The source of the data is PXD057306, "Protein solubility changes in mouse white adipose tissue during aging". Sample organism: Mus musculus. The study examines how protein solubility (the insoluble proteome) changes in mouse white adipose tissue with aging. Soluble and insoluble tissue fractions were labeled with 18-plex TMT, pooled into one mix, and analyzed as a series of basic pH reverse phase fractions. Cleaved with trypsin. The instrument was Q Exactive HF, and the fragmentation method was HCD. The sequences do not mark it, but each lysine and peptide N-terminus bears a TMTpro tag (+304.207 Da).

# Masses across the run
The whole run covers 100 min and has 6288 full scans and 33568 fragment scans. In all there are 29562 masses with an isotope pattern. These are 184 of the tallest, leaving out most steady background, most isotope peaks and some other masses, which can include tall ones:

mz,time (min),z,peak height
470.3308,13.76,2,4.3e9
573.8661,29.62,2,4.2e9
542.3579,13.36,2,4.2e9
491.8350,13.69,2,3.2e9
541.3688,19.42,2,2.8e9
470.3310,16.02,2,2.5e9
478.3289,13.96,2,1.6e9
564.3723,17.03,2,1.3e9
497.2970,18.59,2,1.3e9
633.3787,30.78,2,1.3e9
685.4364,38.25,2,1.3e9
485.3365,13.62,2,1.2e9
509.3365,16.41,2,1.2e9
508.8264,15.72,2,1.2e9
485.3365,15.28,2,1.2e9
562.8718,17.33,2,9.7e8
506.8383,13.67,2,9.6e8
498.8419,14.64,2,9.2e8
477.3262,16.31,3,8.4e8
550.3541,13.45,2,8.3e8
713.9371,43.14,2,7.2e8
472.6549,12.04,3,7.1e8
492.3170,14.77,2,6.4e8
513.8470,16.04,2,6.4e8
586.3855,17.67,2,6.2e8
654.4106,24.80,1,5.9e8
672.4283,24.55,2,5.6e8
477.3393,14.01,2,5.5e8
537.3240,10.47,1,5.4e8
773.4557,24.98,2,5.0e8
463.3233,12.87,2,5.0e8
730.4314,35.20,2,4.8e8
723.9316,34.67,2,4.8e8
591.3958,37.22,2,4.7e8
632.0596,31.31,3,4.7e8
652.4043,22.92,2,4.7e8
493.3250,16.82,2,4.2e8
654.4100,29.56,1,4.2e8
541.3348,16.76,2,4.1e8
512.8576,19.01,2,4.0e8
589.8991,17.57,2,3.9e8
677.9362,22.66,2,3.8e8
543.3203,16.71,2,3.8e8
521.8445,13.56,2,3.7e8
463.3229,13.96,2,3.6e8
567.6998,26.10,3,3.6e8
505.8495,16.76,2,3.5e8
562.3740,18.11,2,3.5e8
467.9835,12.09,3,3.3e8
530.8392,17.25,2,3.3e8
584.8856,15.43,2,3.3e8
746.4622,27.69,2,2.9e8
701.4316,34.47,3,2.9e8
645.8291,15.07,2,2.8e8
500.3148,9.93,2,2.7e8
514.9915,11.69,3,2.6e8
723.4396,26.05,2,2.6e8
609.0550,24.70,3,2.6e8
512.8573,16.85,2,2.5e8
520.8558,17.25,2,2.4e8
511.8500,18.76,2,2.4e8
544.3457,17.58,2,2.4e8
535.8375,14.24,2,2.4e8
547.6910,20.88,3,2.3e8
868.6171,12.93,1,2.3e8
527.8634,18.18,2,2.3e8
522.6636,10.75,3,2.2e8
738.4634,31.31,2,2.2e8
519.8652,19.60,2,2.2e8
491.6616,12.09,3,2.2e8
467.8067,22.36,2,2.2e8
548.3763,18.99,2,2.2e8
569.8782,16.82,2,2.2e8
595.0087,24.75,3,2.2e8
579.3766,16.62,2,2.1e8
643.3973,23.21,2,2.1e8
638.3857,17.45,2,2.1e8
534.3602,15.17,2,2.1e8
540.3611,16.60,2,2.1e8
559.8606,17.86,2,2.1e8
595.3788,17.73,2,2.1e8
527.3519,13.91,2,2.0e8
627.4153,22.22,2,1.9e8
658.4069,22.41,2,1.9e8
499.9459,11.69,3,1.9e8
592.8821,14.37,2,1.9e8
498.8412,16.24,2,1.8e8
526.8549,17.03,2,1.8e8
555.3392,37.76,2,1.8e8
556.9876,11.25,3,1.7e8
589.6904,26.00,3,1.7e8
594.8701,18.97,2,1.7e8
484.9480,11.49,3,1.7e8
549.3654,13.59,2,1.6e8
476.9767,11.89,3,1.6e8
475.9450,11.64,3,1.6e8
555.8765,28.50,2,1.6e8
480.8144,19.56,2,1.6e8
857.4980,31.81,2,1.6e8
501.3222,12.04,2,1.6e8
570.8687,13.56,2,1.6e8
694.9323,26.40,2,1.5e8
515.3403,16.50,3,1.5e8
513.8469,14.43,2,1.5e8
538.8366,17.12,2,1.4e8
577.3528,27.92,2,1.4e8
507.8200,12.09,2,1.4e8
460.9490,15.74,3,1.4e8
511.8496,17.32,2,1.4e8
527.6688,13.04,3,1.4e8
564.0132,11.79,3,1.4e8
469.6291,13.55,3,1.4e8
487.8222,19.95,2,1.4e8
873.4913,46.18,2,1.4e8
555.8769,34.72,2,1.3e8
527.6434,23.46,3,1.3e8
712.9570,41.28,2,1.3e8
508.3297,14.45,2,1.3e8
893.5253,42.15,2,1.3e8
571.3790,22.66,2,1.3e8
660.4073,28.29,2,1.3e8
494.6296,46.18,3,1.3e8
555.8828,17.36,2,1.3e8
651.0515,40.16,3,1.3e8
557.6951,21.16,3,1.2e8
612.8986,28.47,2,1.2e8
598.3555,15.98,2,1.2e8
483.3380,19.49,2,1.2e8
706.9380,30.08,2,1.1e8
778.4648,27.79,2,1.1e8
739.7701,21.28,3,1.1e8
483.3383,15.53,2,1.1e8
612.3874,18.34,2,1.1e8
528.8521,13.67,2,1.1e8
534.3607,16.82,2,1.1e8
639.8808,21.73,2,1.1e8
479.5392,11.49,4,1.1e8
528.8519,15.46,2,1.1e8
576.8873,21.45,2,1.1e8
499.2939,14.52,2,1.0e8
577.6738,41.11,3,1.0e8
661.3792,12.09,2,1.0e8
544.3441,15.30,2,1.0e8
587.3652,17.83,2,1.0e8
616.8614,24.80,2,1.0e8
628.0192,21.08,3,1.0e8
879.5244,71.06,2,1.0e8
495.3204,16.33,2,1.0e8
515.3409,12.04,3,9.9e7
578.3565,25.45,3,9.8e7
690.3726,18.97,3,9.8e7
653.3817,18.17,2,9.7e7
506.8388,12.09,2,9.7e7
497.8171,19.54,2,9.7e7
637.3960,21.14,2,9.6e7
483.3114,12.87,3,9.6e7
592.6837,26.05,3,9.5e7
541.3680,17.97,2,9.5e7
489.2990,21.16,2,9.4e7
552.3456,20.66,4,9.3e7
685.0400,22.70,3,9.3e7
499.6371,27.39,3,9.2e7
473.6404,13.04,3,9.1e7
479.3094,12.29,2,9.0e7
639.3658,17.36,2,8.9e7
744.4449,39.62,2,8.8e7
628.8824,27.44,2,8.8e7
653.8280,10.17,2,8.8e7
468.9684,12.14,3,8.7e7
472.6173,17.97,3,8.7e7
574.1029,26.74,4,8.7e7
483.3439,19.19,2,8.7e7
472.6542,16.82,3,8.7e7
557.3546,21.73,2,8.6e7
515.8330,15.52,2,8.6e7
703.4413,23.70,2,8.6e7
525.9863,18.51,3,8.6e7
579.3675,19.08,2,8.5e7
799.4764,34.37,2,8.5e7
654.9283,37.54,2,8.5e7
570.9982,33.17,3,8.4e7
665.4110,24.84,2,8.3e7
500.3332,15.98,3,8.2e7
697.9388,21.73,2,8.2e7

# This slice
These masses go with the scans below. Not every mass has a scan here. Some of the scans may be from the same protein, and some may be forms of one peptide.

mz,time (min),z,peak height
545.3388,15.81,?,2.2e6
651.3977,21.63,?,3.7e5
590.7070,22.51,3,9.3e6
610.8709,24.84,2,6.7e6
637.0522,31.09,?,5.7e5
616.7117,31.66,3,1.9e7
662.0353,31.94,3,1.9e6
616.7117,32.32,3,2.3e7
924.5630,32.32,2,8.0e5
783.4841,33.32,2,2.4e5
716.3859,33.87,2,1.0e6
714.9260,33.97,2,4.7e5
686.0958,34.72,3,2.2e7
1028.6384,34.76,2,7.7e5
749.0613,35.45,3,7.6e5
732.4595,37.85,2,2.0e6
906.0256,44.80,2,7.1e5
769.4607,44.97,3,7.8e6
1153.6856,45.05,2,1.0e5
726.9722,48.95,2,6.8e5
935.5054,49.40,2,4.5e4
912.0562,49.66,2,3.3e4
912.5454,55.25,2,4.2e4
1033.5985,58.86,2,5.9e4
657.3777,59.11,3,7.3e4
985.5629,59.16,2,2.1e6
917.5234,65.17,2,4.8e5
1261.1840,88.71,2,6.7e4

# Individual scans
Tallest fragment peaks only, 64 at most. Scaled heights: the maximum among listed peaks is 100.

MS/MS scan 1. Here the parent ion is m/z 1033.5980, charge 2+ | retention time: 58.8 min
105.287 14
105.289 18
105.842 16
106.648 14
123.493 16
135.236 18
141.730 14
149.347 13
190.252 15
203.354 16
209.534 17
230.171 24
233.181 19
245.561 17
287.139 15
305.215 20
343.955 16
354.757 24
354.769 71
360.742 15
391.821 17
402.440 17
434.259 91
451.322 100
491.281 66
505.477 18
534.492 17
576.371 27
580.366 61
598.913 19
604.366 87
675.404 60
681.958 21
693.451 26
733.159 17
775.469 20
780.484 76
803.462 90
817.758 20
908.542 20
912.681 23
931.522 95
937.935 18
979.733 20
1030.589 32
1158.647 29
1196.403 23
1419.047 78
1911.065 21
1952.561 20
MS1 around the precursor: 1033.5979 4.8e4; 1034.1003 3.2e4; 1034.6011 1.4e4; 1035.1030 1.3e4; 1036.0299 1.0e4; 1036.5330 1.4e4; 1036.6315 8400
Top hit: EGLAQQVQQSLEK, probability 0.99
From: Protein phosphatase 1 regulatory subunit 21 (Ppp1r21, Q3TDD9)
Labelled peaks: 451.322 = y1, 931.522 = b6, 434.259 = b1, 803.462 = b5, 604.366 = b3, 780.484 = y4, 491.281 = b2, 580.366 = y2, 675.404 = b4, 1030.589 = b7, 1158.647 = b8, 576.371 = a3, 693.451 = y3, 775.469 = a5, 305.215 = intact tag, 908.542 = y5

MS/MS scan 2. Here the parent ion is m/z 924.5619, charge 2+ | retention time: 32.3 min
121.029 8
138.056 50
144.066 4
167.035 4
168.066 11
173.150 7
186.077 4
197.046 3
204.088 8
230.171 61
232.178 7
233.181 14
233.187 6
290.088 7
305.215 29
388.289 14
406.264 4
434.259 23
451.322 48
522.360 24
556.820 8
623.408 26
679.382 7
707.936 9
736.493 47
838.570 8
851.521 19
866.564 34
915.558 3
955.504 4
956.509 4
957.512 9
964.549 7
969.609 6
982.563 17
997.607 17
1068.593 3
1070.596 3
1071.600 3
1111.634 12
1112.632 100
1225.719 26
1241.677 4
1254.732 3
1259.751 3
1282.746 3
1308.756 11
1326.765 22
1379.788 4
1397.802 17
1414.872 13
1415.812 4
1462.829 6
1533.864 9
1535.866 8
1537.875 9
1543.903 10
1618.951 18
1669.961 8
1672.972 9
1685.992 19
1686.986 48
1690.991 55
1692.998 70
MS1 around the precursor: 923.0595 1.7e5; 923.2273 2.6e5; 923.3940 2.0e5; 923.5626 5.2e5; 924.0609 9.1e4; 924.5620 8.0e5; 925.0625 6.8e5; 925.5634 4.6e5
Top hit: EKMDLTAK, probability 0.99
From: Malate dehydrogenase, cytoplasmic (Mdh1, P14152)
Labelled peaks: 1112.632 = b4, 451.322 = y1, 736.493 = y4, 866.564 = b2, 305.215 = intact tag, 623.408 = y3, 1225.719 = b5, 522.360 = y2, 434.259 = b1, 1326.765 = b6, 851.521 = y5, 1397.802 = b7, 982.563 = y6, 997.607 = b3, 1414.872 = y7, 1308.756 = b6-18, 707.936 = y7(2+), 556.820 = b4(2+), 838.570 = a2, 964.549 = y6-18, 679.382 = internal-KMD, 969.609 = a3, 1379.788 = b7-18, 406.264 = a1, 915.558 = p-18(2+)

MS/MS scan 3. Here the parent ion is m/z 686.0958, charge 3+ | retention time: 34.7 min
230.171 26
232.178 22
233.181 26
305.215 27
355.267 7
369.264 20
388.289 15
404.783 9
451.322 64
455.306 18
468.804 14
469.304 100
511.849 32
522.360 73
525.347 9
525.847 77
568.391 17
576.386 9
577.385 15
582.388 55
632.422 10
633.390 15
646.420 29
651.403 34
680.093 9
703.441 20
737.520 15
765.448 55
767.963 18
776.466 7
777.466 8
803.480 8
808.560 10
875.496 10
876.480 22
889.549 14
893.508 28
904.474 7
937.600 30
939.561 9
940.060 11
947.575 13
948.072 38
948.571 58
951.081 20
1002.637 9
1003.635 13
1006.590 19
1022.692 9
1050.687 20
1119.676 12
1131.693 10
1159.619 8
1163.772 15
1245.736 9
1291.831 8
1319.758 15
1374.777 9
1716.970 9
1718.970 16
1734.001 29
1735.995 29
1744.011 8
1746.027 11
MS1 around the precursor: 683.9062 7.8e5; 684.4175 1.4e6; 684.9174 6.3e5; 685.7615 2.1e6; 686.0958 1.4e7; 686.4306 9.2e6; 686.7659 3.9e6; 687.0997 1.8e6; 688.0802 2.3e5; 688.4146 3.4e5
Top hit: KAELLQNEAK, probability 0.99
From: Laminin subunit beta-1 (Lamb1, P02469)
Labelled peaks: 469.304 = b3(2+), 525.847 = b4(2+), 522.360 = y2, 451.322 = y1, 765.448 = y4, 582.388 = b5(2+), 651.403 = y3, 937.600 = b3, 646.420 = b6(2+), 893.508 = y5, 305.215 = intact tag, 876.480 = y5-17, 703.441 = b7(2+), 369.264 = b1(2+), 1050.687 = b4, 1006.590 = y6, 767.963 = b8(2+), 737.520 = b1, 1163.772 = b5, 633.390 = y3-18, 1319.758 = y9, 1119.676 = y7, 875.496 = y5-18, 808.560 = b2, 404.783 = b2(2+), 680.093 = p-18(3+), 1022.692 = a4, 1291.831 = b6, 803.480 = b9(2+)

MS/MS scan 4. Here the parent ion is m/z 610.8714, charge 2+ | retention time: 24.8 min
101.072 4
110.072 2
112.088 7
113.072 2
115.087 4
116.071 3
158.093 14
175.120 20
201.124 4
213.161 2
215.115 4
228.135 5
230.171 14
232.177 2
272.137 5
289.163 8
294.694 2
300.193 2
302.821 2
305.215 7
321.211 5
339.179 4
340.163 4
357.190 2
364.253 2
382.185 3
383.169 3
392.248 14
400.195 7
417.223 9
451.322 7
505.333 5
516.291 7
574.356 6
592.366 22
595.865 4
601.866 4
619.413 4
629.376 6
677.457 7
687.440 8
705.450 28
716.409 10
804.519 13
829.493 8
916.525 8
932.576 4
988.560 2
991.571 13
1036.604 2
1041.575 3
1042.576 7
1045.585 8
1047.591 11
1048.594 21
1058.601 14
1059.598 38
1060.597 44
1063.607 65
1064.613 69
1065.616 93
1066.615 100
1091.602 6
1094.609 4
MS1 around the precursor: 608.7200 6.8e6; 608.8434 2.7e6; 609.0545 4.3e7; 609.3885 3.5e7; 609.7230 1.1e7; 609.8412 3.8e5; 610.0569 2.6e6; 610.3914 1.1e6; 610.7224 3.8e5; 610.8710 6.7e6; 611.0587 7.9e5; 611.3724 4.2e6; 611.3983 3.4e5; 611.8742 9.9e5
Top hit: SISLVQGGR, probability 0.99
From: Complement component C6 (C6, E9Q6D8)
Labelled peaks: 705.450 = b4, 592.366 = b3, 175.120 = y1, 392.248 = b1, 158.093 = y1-17, 804.519 = b5, 716.409 = y7, 417.223 = y4, 289.163 = y3, 687.440 = b4-18, 829.493 = y8, 112.088 = Imm-R-17, 305.215 = intact tag, 516.291 = y5, 400.195 = y4-17, 677.457 = a4, 574.356 = b3-18, 629.376 = y6, 272.137 = y3-17, 505.333 = b2, 101.072 = Imm-Q, 932.576 = b6, 601.866 = p-18(2+), 215.115 = y2-17, 300.193 = internal-SLV, 364.253 = a1

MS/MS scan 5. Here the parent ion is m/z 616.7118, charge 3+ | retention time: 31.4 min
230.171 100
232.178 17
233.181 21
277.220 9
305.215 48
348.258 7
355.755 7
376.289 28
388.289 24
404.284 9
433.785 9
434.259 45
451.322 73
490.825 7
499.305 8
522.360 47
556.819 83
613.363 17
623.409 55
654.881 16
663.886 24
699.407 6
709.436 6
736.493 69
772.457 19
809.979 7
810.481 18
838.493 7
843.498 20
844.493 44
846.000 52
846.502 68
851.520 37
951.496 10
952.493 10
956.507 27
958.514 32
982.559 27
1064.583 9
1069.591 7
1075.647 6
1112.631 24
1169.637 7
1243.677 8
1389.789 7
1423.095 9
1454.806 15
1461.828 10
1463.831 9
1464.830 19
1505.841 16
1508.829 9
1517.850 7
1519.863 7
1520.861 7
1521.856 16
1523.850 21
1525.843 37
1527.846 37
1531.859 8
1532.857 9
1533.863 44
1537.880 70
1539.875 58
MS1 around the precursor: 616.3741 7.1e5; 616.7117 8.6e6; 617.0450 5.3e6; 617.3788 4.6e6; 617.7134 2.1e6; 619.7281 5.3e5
Same neutral mass as scan 2, at another charge. Shared peaks include that scan's b4, b4(2+), y1, y2, y3, y4, y5 and y6.
Top hit: EKMDLTAK, probability 0.99
From: Malate dehydrogenase, cytoplasmic (Mdh1, P14152)
Labelled peaks: 556.819 = b4(2+), 451.322 = y1, 736.493 = y4, 623.409 = y3, 305.215 = intact tag, 522.360 = y2, 434.259 = b1, 851.520 = y5, 982.559 = y6, 663.886 = b6(2+), 1112.631 = b4, 613.363 = b5(2+), 654.881 = b6-18(2+), 433.785 = b2(2+), 499.305 = b3(2+), 699.407 = b7(2+)

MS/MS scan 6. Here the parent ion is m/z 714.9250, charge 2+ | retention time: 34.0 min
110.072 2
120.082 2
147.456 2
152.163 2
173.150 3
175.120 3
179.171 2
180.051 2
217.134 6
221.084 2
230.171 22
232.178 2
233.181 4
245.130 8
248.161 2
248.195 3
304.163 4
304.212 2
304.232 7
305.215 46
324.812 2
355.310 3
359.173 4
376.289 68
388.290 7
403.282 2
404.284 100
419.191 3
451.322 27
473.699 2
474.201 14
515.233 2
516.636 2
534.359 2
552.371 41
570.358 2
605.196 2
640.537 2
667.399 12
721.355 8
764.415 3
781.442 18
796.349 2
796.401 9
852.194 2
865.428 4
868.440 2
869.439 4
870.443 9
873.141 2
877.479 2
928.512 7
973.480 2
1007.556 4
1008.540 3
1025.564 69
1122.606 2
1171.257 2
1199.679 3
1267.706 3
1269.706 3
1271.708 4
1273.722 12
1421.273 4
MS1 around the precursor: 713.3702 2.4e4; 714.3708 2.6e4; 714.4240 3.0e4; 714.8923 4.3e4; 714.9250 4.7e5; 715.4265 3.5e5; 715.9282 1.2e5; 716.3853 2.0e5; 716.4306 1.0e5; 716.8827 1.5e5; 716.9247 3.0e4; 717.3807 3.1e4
Top hit: VPFNDTK, probability 0.99
From: Protein phosphatase 1 regulatory subunit 21 (Ppp1r21, Q3TDD9)
Labelled peaks: 404.284 = b1, 1025.564 = y6, 376.289 = a1, 305.215 = intact tag, 552.371 = y2, 451.322 = y1, 781.442 = y4, 474.201 = internal-PFND, 667.399 = y3, 245.130 = internal-PF, 928.512 = y5, 217.134 = internal-PF-28, 359.173 = internal-PFN, 1007.556 = y6-18, 764.415 = y4-17, 1008.540 = y6-17, 877.479 = b5, 534.359 = y2-18, 120.082 = Imm-F

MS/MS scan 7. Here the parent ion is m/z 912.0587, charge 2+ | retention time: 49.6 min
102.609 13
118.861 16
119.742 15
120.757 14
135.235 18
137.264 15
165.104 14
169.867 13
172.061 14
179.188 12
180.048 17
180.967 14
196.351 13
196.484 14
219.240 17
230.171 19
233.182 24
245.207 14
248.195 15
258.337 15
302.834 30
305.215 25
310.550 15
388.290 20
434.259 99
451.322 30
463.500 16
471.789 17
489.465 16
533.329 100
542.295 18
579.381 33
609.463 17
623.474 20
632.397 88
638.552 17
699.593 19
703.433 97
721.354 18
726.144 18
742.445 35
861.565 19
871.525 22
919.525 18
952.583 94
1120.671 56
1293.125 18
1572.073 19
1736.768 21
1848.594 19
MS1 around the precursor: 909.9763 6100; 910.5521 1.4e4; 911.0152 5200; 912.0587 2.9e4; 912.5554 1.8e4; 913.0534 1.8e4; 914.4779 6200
Top hit: EVVAPAPLYQK, probability 0.99
From: Leucine rich repeat containing 37A (Lrrc37a, B1AWG4)
Labelled peaks: 533.329 = b2, 434.259 = b1, 703.433 = b4, 952.583 = y5, 632.397 = b3, 1120.671 = y7, 742.445 = y3, 579.381 = y2, 451.322 = y1, 305.215 = intact tag, 871.525 = b6

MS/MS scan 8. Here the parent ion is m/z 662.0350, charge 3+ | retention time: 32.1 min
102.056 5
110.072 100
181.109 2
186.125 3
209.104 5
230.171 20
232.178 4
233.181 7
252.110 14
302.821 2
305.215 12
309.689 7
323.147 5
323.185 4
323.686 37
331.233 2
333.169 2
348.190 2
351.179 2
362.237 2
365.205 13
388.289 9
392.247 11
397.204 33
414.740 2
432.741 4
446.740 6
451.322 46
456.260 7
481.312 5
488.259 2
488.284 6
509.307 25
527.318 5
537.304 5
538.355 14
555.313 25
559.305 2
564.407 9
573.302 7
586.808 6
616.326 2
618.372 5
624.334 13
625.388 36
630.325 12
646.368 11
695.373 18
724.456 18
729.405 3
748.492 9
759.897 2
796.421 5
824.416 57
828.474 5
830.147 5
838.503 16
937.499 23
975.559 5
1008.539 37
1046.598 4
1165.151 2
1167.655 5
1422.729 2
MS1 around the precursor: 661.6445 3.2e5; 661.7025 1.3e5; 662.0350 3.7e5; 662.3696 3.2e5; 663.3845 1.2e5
Top hit: GFHM[+15.9949]VTNESPLK, probability 0.99
From: Ubiquitin-protein ligase E3A (Ube3a, O08759)
Labelled peaks: 110.072 = Imm-H, 451.322 = y1, 323.686 = b3(2+), 397.204 = b4(2+), 509.307 = b2, 305.215 = intact tag, 646.368 = b3, 748.492 = y4, 564.407 = y2, 446.740 = b5(2+), 828.474 = b5-64, 618.372 = a3, 102.056 = Imm-E, 481.312 = a2, 729.405 = b4-64, 331.233 = y3(2+), 362.237 = b1, 488.259 = b6-18(2+)

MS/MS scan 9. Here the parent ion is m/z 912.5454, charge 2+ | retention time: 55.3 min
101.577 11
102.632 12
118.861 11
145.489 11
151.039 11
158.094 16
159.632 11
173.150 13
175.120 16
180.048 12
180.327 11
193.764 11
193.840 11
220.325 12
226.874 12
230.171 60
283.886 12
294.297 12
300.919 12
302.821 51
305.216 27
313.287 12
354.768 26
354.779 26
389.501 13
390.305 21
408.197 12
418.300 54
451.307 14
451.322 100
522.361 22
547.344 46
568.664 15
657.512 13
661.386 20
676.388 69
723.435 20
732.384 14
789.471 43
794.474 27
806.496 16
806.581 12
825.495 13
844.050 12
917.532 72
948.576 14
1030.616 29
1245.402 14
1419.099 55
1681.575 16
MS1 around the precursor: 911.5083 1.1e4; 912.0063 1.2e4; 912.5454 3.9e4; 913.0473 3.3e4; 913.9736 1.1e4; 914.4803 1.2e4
Top hit: LEELQLANSAK, probability 0.99
From: Myotubularin (Mtm1, Q9Z2C5)
Labelled peaks: 451.322 = y1, 917.532 = b5, 676.388 = b3, 418.300 = b1, 547.344 = b2, 789.471 = b4, 1030.616 = b6, 305.216 = intact tag, 794.474 = y5, 522.361 = y2, 390.305 = a1, 723.435 = y4

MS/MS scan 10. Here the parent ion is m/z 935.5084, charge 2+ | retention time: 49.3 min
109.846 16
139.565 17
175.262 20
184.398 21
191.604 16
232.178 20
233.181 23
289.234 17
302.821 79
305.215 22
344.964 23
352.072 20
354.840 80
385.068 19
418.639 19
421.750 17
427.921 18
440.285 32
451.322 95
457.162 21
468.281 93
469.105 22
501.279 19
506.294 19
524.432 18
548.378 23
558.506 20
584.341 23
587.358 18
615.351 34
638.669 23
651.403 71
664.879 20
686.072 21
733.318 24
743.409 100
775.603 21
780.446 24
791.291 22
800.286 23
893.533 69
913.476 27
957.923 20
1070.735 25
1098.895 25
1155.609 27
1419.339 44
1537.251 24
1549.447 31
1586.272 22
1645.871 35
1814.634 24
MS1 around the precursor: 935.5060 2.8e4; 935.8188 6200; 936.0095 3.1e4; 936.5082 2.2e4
Top hit: YFQM[+15.9949]SLEAEK, probability 0.99
From: Laminin subunit beta-1 (Lamb1, P02469)
Labelled peaks: 743.409 = b3, 451.322 = y1, 468.281 = b1, 651.403 = y3, 893.533 = y5, 615.351 = b2, 440.285 = a1, 913.476 = b5-64, 1155.609 = b7-64, 780.446 = y4, 305.215 = intact tag, 587.358 = a2

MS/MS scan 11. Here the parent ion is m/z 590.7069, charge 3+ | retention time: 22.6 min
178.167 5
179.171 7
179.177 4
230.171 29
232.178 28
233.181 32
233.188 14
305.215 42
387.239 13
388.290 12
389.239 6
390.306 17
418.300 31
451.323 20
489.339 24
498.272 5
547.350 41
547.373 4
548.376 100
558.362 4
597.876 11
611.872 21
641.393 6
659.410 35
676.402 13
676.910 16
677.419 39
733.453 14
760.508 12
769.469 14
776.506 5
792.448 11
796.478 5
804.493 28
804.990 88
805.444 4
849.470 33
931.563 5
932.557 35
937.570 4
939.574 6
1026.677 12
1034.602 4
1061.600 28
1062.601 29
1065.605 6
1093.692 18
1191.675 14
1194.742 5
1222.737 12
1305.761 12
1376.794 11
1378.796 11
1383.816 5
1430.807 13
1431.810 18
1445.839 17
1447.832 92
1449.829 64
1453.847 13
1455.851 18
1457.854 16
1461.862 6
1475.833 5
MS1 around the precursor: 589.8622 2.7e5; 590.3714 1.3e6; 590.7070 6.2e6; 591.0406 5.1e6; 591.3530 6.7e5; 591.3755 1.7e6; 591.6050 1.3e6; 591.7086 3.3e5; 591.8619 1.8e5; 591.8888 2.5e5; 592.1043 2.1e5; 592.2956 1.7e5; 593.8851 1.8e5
Top hit: LAKGDEPK, probability 0.99
From: Histone H1.0 (H1-0, P10922)
Labelled peaks: 548.376 = y2, 305.215 = intact tag, 547.350 = b5(2+), 677.419 = y3, 659.410 = y3-18, 849.470 = y5, 418.300 = b1, 489.339 = b2, 611.872 = b6(2+), 451.323 = y1, 1093.692 = b5, 390.306 = a1, 676.910 = y7(2+), 676.402 = internal-AKGD, 1222.737 = b6, 792.448 = y4, 641.393 = y6(2+), 1194.742 = a6

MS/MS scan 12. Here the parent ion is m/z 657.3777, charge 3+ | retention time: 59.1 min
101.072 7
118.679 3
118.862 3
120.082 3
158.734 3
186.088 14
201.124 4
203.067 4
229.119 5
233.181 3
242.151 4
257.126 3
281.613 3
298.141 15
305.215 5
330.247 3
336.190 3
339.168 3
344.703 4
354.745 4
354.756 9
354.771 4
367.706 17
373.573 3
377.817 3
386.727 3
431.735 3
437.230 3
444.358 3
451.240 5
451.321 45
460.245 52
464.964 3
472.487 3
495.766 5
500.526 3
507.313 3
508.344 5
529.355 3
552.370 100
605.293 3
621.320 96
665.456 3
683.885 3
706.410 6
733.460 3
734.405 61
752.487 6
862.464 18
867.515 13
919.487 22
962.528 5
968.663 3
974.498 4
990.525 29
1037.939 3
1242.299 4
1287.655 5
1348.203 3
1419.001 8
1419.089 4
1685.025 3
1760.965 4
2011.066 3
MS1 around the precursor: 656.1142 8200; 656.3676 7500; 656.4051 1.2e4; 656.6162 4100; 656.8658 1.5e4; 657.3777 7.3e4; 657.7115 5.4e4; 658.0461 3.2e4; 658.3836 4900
Top hit: NSDIQGALDSITK, probability 0.99
From: Laminin subunit beta-1 (Lamb1, P02469)
Labelled peaks: 552.370 = y2, 621.320 = b3, 734.405 = b4, 451.321 = y1, 990.525 = b7, 919.487 = b6, 862.464 = b5, 186.088 = internal-QG, 867.515 = y5, 101.072 = Imm-Q, 706.410 = a4, 752.487 = y4, 305.215 = intact tag, 1287.655 = b10-18, 229.119 = internal-DI, 962.528 = a7, 203.067 = internal-SD, 201.124 = internal-SI, 242.151 = internal-IQ, 257.126 = internal-QGA, 665.456 = y3

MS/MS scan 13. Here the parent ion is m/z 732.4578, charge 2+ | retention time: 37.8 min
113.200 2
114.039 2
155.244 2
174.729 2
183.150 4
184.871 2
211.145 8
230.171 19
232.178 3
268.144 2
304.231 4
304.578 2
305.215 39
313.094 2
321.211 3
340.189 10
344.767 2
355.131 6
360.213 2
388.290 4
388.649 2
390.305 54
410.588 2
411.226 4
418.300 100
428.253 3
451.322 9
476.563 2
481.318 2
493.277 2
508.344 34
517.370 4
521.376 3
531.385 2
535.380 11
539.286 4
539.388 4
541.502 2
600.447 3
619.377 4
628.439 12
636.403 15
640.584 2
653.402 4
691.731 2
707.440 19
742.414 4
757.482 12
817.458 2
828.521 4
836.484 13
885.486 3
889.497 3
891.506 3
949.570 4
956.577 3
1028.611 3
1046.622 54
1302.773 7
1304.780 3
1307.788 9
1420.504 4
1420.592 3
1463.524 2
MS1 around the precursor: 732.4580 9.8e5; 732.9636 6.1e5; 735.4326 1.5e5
Top hit: LPLEAQGK, probability 0.90
From: Ubiquitin-protein ligase E3A (Ube3a, O08759)
Labelled peaks: 418.300 = b1, 390.305 = a1, 1046.622 = y7, 305.215 = intact tag, 508.344 = y2, 707.440 = y4, 636.403 = y3, 836.484 = y5, 757.482 = b4, 628.439 = b3, 340.189 = internal-PLE, 451.322 = y1, 211.145 = internal-PL, 183.150 = internal-PL-28, 619.377 = y3-17, 411.226 = internal-PLEA, 828.521 = b5, 949.570 = y6, 539.286 = internal-PLEAQ, 956.577 = b6, 600.447 = a3, 1028.611 = y7-18

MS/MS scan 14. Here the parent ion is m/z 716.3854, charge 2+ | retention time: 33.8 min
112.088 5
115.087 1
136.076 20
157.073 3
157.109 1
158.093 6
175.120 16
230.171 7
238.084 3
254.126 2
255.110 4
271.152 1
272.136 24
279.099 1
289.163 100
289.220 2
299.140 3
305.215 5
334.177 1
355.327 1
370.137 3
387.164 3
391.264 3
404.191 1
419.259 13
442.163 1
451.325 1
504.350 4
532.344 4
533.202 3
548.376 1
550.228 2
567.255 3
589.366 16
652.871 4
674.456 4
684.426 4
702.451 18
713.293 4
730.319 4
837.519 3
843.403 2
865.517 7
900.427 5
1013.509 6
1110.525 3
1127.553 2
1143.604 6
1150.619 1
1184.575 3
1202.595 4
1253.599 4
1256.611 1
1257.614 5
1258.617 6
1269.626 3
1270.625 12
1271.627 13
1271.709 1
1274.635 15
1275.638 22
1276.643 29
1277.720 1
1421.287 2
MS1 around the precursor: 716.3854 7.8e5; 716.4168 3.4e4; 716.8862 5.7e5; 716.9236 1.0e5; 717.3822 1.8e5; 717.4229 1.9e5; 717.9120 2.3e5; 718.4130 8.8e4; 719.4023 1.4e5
Top hit: NLGLYYDNR, probability 0.99
From: Ubiquitin-protein ligase E3A (Ube3a, O08759)
Labelled peaks: 289.163 = y2, 272.136 = y2-17, 136.076 = Imm-Y, 702.451 = b4, 589.366 = b3, 175.120 = y1, 419.259 = b1, 865.517 = b5, 158.093 = y1-17, 1143.604 = b7, 1013.509 = y8, 900.427 = y7, 112.088 = Imm-R-17, 305.215 = intact tag, 532.344 = b2, 674.456 = a4, 504.350 = a2, 730.319 = y5, 713.293 = y5-17, 391.264 = a1, 387.164 = y3-17, 837.519 = a5, 567.255 = y4, 550.228 = y4-17, 843.403 = y6, 334.177 = internal-GLY, 157.109 = y1-18, 404.191 = y3, 279.099 = internal-YD, 442.163 = internal-YYD, 271.152 = y2-18

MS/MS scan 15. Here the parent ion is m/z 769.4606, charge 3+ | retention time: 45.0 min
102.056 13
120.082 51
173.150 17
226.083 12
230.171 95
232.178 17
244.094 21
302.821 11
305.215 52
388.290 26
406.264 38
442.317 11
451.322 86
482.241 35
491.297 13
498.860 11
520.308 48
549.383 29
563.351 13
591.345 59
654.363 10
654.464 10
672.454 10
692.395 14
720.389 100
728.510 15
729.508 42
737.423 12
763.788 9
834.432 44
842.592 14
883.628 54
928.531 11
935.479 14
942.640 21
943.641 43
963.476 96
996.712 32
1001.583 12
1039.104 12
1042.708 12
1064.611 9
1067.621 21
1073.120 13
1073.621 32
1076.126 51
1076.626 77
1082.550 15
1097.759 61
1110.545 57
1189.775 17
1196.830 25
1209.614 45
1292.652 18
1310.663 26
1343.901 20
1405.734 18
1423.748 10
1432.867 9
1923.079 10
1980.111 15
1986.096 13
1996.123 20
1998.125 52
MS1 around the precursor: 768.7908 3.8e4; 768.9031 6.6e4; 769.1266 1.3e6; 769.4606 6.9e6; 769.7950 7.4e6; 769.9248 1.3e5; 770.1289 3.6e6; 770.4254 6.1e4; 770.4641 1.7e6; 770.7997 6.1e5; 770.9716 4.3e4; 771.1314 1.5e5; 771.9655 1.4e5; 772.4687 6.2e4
Top hit: TNAENEFVTIKK, probability 0.99
From: Keratin, type II cytoskeletal 1 (KRT1, P04264, Homo sapiens) (or a close relative), a common contaminant
Labelled peaks: 720.389 = b4, 963.476 = b6, 451.322 = y1, 1097.759 = y4, 591.345 = b3, 1110.545 = b7, 883.628 = y2, 305.215 = intact tag, 120.082 = Imm-F, 520.308 = b2, 1209.614 = b8, 834.432 = b5, 406.264 = b1, 996.712 = y3, 549.383 = y4(2+), 1310.663 = b9, 1196.830 = y5, 244.094 = internal-EN, 1343.901 = y6, 1405.734 = b10-18, 1292.652 = b9-18, 1082.550 = a7, 935.479 = a6, 692.395 = a4, 563.351 = a3, 102.056 = Imm-E, 226.083 = internal-EN-18, 442.317 = y2(2+), 498.860 = y3(2+), 928.531 = b11(2+), 1423.748 = b10, 672.454 = y6(2+), 763.788 = p-17(3+)

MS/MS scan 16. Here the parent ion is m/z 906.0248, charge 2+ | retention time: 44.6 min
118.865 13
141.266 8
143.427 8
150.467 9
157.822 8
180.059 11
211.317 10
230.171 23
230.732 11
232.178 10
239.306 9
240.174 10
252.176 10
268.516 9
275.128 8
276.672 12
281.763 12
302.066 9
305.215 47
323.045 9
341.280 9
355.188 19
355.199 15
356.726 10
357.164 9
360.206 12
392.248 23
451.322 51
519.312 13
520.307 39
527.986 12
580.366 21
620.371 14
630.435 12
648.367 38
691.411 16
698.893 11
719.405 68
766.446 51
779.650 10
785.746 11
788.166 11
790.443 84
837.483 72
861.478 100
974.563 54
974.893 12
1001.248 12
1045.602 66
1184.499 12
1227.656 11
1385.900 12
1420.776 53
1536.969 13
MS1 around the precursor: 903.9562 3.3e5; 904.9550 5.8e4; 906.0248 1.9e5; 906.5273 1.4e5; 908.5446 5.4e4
Top hit: SQQAAALAWEK, probability 0.99
From: Complement component C6 (C6, E9Q6D8)
Labelled peaks: 861.478 = b6, 790.443 = b5, 837.483 = y4, 719.405 = b4, 1045.602 = b8, 974.563 = b7, 451.322 = y1, 766.446 = y3, 305.215 = intact tag, 520.307 = b2, 648.367 = b3, 392.248 = b1, 580.366 = y2, 691.411 = a4, 620.371 = a3

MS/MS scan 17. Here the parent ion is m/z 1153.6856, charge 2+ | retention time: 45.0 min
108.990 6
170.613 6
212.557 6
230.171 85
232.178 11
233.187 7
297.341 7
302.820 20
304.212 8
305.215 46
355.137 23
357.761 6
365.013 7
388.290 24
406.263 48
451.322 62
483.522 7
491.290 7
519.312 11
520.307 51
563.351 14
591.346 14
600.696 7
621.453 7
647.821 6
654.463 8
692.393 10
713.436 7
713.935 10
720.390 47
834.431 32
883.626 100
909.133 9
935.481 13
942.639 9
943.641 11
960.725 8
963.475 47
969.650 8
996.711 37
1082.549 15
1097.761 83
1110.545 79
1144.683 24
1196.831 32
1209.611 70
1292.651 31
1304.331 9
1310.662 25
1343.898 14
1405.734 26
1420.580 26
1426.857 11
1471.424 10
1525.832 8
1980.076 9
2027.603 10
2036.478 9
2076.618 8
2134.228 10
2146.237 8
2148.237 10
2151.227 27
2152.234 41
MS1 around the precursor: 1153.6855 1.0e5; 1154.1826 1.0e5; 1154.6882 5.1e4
The same neutral mass as scan 15, at another charge and at about the same time. Shared peaks include scan 15's b8, b9, y1, y2, y3, y4, y5 and y6.
Top hit: TNAENEFVTIKK, probability 0.99
From: Keratin, type II cytoskeletal 1 (KRT1, P04264, Homo sapiens) (or a close relative), a common contaminant
Labelled peaks: 883.626 = y2, 1097.761 = y4, 1110.545 = b7, 1209.611 = b8, 451.322 = y1, 520.307 = b2, 406.263 = b1, 720.390 = b4, 963.475 = b6, 305.215 = intact tag, 996.711 = y3, 834.431 = b5, 1196.831 = y5, 1292.651 = b9-18, 1405.734 = b10-18, 1310.662 = b9, 1144.683 = p-18(2+), 1082.549 = a7, 1343.898 = y6, 563.351 = a3, 591.346 = b3, 935.481 = a6, 692.393 = a4

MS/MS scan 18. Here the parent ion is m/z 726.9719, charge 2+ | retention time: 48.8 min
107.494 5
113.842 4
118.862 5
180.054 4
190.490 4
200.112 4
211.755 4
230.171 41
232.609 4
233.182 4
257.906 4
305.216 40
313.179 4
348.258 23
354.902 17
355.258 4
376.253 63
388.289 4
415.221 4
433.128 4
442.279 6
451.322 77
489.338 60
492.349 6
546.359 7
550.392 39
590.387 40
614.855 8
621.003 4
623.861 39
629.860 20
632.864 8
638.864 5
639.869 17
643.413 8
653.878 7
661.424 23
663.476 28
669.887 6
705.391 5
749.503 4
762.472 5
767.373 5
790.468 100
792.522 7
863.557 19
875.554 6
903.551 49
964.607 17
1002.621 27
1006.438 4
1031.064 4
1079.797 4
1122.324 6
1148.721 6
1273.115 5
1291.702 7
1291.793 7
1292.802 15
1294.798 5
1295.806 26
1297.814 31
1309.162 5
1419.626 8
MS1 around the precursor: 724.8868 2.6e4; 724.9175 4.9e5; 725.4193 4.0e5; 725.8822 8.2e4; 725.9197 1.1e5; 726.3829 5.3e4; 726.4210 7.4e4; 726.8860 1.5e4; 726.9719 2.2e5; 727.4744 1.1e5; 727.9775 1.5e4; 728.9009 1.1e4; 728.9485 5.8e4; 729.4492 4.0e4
Top hit: ALTAEIVK, probability 0.99
From: Lon protease homolog, mitochondrial (Lonp1, Q8CGK3)
Labelled peaks: 790.468 = b5, 451.322 = y1, 376.253 = b1, 489.338 = b2, 903.551 = b6, 305.216 = intact tag, 590.387 = b3, 550.392 = y2, 663.476 = y3, 1002.621 = b7, 661.424 = b4, 348.258 = a1, 863.557 = y5, 964.607 = y6, 643.413 = b4-18, 792.522 = y4, 875.554 = a6, 762.472 = a5, 415.221 = internal-LTAE

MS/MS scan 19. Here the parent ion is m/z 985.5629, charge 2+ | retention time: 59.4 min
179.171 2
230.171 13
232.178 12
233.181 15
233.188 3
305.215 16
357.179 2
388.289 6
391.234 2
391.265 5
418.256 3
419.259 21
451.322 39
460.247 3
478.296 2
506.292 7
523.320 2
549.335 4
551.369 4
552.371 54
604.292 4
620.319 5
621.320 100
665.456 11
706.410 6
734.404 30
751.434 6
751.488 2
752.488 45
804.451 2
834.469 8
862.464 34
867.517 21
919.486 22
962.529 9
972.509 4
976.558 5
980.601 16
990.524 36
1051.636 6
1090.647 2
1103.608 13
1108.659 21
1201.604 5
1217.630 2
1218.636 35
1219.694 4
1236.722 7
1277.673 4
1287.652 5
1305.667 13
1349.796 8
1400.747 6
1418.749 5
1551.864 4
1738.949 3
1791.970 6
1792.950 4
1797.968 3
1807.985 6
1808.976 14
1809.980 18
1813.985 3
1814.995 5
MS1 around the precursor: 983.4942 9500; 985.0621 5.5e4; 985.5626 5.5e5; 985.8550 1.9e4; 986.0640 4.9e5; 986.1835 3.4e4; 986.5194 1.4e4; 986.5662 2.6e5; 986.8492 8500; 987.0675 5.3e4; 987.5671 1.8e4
Same neutral mass as scan 12, at another charge and at about the same time. The peaks in common include that scan's b5, b6, b7, y1, y2, y3, y4 and y5.
Top hit: NSDIQGALDSITK, probability 0.99
From: Laminin subunit beta-1 (Lamb1, P02469)
Labelled peaks: 621.320 = b3, 552.371 = y2, 752.488 = y4, 451.322 = y1, 990.524 = b7, 1218.636 = b9, 862.464 = b5, 734.404 = b4, 919.486 = b6, 1108.659 = y8, 867.517 = y5, 419.259 = b1, 980.601 = y6, 305.215 = intact tag, 1305.667 = b10, 1103.608 = b8, 665.456 = y3, 962.529 = a7, 834.469 = a5, 1349.796 = y10, 506.292 = b2, 1236.722 = y9, 1051.636 = y7, 1400.747 = b11-18, 706.410 = a4, 1201.604 = b9-17, 1287.652 = b10-18, 976.558 = p-18(2+), 391.265 = a1, 1418.749 = b11, 1277.673 = a10, 1219.694 = y9-17, 604.292 = b3-17, 1551.864 = y12, 972.509 = b7-18, 357.179 = internal-DIQ, 478.296 = a2, 1090.647 = y8-18

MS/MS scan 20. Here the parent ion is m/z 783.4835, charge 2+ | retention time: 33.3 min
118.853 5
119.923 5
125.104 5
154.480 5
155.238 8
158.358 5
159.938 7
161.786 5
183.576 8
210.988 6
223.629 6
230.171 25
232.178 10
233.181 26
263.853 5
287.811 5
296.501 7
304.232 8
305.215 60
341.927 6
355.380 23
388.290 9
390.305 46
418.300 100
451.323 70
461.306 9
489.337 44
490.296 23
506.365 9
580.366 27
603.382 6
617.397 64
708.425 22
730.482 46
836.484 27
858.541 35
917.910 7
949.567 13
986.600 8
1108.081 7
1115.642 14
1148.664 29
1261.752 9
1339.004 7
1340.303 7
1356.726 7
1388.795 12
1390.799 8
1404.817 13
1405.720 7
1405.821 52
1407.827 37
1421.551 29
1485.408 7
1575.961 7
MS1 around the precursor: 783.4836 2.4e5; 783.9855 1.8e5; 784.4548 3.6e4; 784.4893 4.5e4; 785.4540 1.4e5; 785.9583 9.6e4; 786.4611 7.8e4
Top hit: IAQLQQEK, probability 0.99
From: Coiled-coil domain containing 170 (Ccdc170, D3YXL0)
Labelled peaks: 418.300 = b1, 451.323 = y1, 617.397 = b3, 305.215 = intact tag, 390.305 = a1, 730.482 = b4, 489.337 = b2, 858.541 = b5, 1148.664 = y7, 580.366 = y2, 836.484 = y4, 708.425 = y3, 1115.642 = b7, 949.567 = y5, 986.600 = b6

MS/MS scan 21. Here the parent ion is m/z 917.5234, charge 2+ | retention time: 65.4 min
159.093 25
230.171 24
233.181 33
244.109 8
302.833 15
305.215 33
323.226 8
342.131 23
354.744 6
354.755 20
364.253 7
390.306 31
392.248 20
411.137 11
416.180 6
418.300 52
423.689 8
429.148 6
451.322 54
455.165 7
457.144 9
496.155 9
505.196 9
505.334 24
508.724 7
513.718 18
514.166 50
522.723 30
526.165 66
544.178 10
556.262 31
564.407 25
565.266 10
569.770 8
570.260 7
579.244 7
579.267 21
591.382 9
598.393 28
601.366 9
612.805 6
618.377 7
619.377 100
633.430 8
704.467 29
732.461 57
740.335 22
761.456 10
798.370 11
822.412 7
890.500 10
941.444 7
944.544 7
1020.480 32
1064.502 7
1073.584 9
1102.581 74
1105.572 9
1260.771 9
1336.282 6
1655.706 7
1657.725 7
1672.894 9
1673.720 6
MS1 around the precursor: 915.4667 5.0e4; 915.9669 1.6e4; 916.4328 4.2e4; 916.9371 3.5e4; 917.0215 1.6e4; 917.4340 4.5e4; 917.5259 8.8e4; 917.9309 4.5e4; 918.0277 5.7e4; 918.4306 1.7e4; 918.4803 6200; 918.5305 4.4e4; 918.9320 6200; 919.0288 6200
Top hit: ISNIPDEYFK, probability 0.99
From: Lumican (Lum, P51885)
Labelled peaks: 619.377 = b3, 1102.581 = y6, 732.461 = b4, 451.322 = y1, 418.300 = b1, 305.215 = intact tag, 390.306 = a1, 704.467 = a4, 598.393 = y2, 505.334 = b2, 342.131 = internal-PDE, 761.456 = y3, 890.500 = y4, 1073.584 = b7, 505.196 = internal-PDEY, 591.382 = a3, 601.366 = b3-18, 944.544 = b6

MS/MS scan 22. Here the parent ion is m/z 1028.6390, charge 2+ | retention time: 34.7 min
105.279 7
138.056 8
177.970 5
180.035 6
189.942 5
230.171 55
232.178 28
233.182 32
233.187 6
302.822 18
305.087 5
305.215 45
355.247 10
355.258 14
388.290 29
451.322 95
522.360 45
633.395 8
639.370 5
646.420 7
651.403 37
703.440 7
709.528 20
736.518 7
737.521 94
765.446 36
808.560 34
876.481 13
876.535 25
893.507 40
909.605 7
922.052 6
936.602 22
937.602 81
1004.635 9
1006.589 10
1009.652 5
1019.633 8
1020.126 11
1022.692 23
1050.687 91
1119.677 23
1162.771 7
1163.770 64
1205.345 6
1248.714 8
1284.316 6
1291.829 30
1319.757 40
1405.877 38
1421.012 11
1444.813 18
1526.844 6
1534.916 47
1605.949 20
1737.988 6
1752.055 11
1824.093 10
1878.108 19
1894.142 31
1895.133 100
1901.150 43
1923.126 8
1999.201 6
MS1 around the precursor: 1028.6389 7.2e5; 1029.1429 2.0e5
Same neutral mass as scan 3, in a different charge state and at about the same time. Recurring here: scan 3's y1, y2, y3, y4, y5, y6, y7 and y9.
Top hit: KAELLQNEAK, probability 0.99
From: Laminin subunit beta-1 (Lamb1, P02469)
Labelled peaks: 451.322 = y1, 737.521 = b1, 1050.687 = b4, 937.602 = b3, 1163.770 = b5, 1534.916 = b8, 305.215 = intact tag, 522.360 = y2, 893.507 = y5, 1319.757 = y9, 1405.877 = b7, 651.403 = y3, 765.446 = y4, 808.560 = b2, 1291.829 = b6, 1119.677 = y7, 1022.692 = a4, 1605.949 = b9, 709.528 = a1, 876.481 = y5-17, 1020.126 = p-17(2+), 1006.589 = y6, 1019.633 = p-18(2+), 1248.714 = y8, 633.395 = y3-18, 909.605 = a3, 646.420 = b6(2+), 703.440 = b7(2+)

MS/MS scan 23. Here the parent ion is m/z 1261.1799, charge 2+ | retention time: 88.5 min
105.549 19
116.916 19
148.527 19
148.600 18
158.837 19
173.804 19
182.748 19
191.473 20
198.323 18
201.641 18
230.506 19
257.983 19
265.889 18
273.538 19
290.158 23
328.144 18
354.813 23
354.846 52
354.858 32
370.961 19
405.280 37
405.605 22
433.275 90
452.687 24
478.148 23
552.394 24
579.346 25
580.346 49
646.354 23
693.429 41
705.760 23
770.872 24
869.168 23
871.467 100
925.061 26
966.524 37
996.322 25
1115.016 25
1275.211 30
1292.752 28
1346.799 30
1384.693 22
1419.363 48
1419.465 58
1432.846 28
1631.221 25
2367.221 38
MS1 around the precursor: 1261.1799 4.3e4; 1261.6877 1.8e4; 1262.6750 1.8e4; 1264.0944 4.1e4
Top hit: QFLSGELEVELTPQGTLAER, probability 0.80 or something else, probability 0.20
From: Succinyl-CoA:3-ketoacid coenzyme A transferase 1, mitochondrial (Oxct1, Q9D0K2), if the peptide is right
Labelled peaks: 871.467 = y8, 433.275 = b1, 580.346 = b2, 693.429 = b3, 966.524 = b6, 405.280 = a1, 646.354 = y6

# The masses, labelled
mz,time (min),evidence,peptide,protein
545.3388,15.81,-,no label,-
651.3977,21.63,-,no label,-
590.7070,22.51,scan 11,LAKGDEPK,H1-0
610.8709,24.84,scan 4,SISLVQGGR,C6
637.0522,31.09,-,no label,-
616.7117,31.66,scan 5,EKMDLTAK,Mdh1
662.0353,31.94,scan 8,GFHM[+15.9949]VTNESPLK,Ube3a
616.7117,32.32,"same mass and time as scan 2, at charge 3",EKMDLTAK,Mdh1
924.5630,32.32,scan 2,EKMDLTAK,Mdh1
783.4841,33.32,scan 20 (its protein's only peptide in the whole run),IAQLQQEK,Ccdc170 (rests on one peptide)
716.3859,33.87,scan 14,NLGLYYDNR,Ube3a
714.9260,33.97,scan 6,VPFNDTK,Ppp1r21
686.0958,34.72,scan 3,KAELLQNEAK,Lamb1
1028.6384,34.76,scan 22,KAELLQNEAK,Lamb1
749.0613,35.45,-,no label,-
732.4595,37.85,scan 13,LPLEAQGK,Ube3a
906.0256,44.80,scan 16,SQQAAALAWEK,C6
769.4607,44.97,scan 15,TNAENEFVTIKK,"KRT1 of Homo sapiens (or a close relative), a contaminant"
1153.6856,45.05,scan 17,TNAENEFVTIKK,"KRT1 of Homo sapiens (or a close relative), a contaminant"
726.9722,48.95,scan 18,ALTAEIVK,Lonp1
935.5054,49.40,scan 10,YFQM[+15.9949]SLEAEK,Lamb1
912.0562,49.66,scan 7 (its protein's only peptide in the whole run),EVVAPAPLYQK,Lrrc37a (rests on one peptide)
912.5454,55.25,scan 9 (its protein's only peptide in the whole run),LEELQLANSAK,Mtm1 (rests on one peptide)
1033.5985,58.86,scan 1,EGLAQQVQQSLEK,Ppp1r21
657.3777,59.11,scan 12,NSDIQGALDSITK,Lamb1
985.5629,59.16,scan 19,NSDIQGALDSITK,Lamb1
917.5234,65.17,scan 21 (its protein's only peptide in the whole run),ISNIPDEYFK,Lum (rests on one peptide)
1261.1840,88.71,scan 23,QFLSGELEVELTPQGTLAER (uncertain),"Oxct1, if the peptide is right"

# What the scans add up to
- Scans 1 and 6: 2 peptides of Protein phosphatase 1 regulatory subunit 21 (Ppp1r21, Q3TDD9). These scans cover residues 226-232 and 559-571 of its 780 residues.
- Scans 3, 10, 12, 19 and 22: 3 peptides of Laminin subunit beta-1 (Lamb1, P02469). These scans cover residues 1311-1333 and 1718-1727 of its 1786 residues.
- Scans 4 and 16: 2 peptides of Complement component C6 (C6, E9Q6D8). These scans cover residues 440-459 of its 934 residues.
- Scans 8, 13 and 14: 3 peptides of Ubiquitin-protein ligase E3A (Ube3a, O08759). These scans cover residues 311-318, 485-493 and 731-742 of its 870 residues.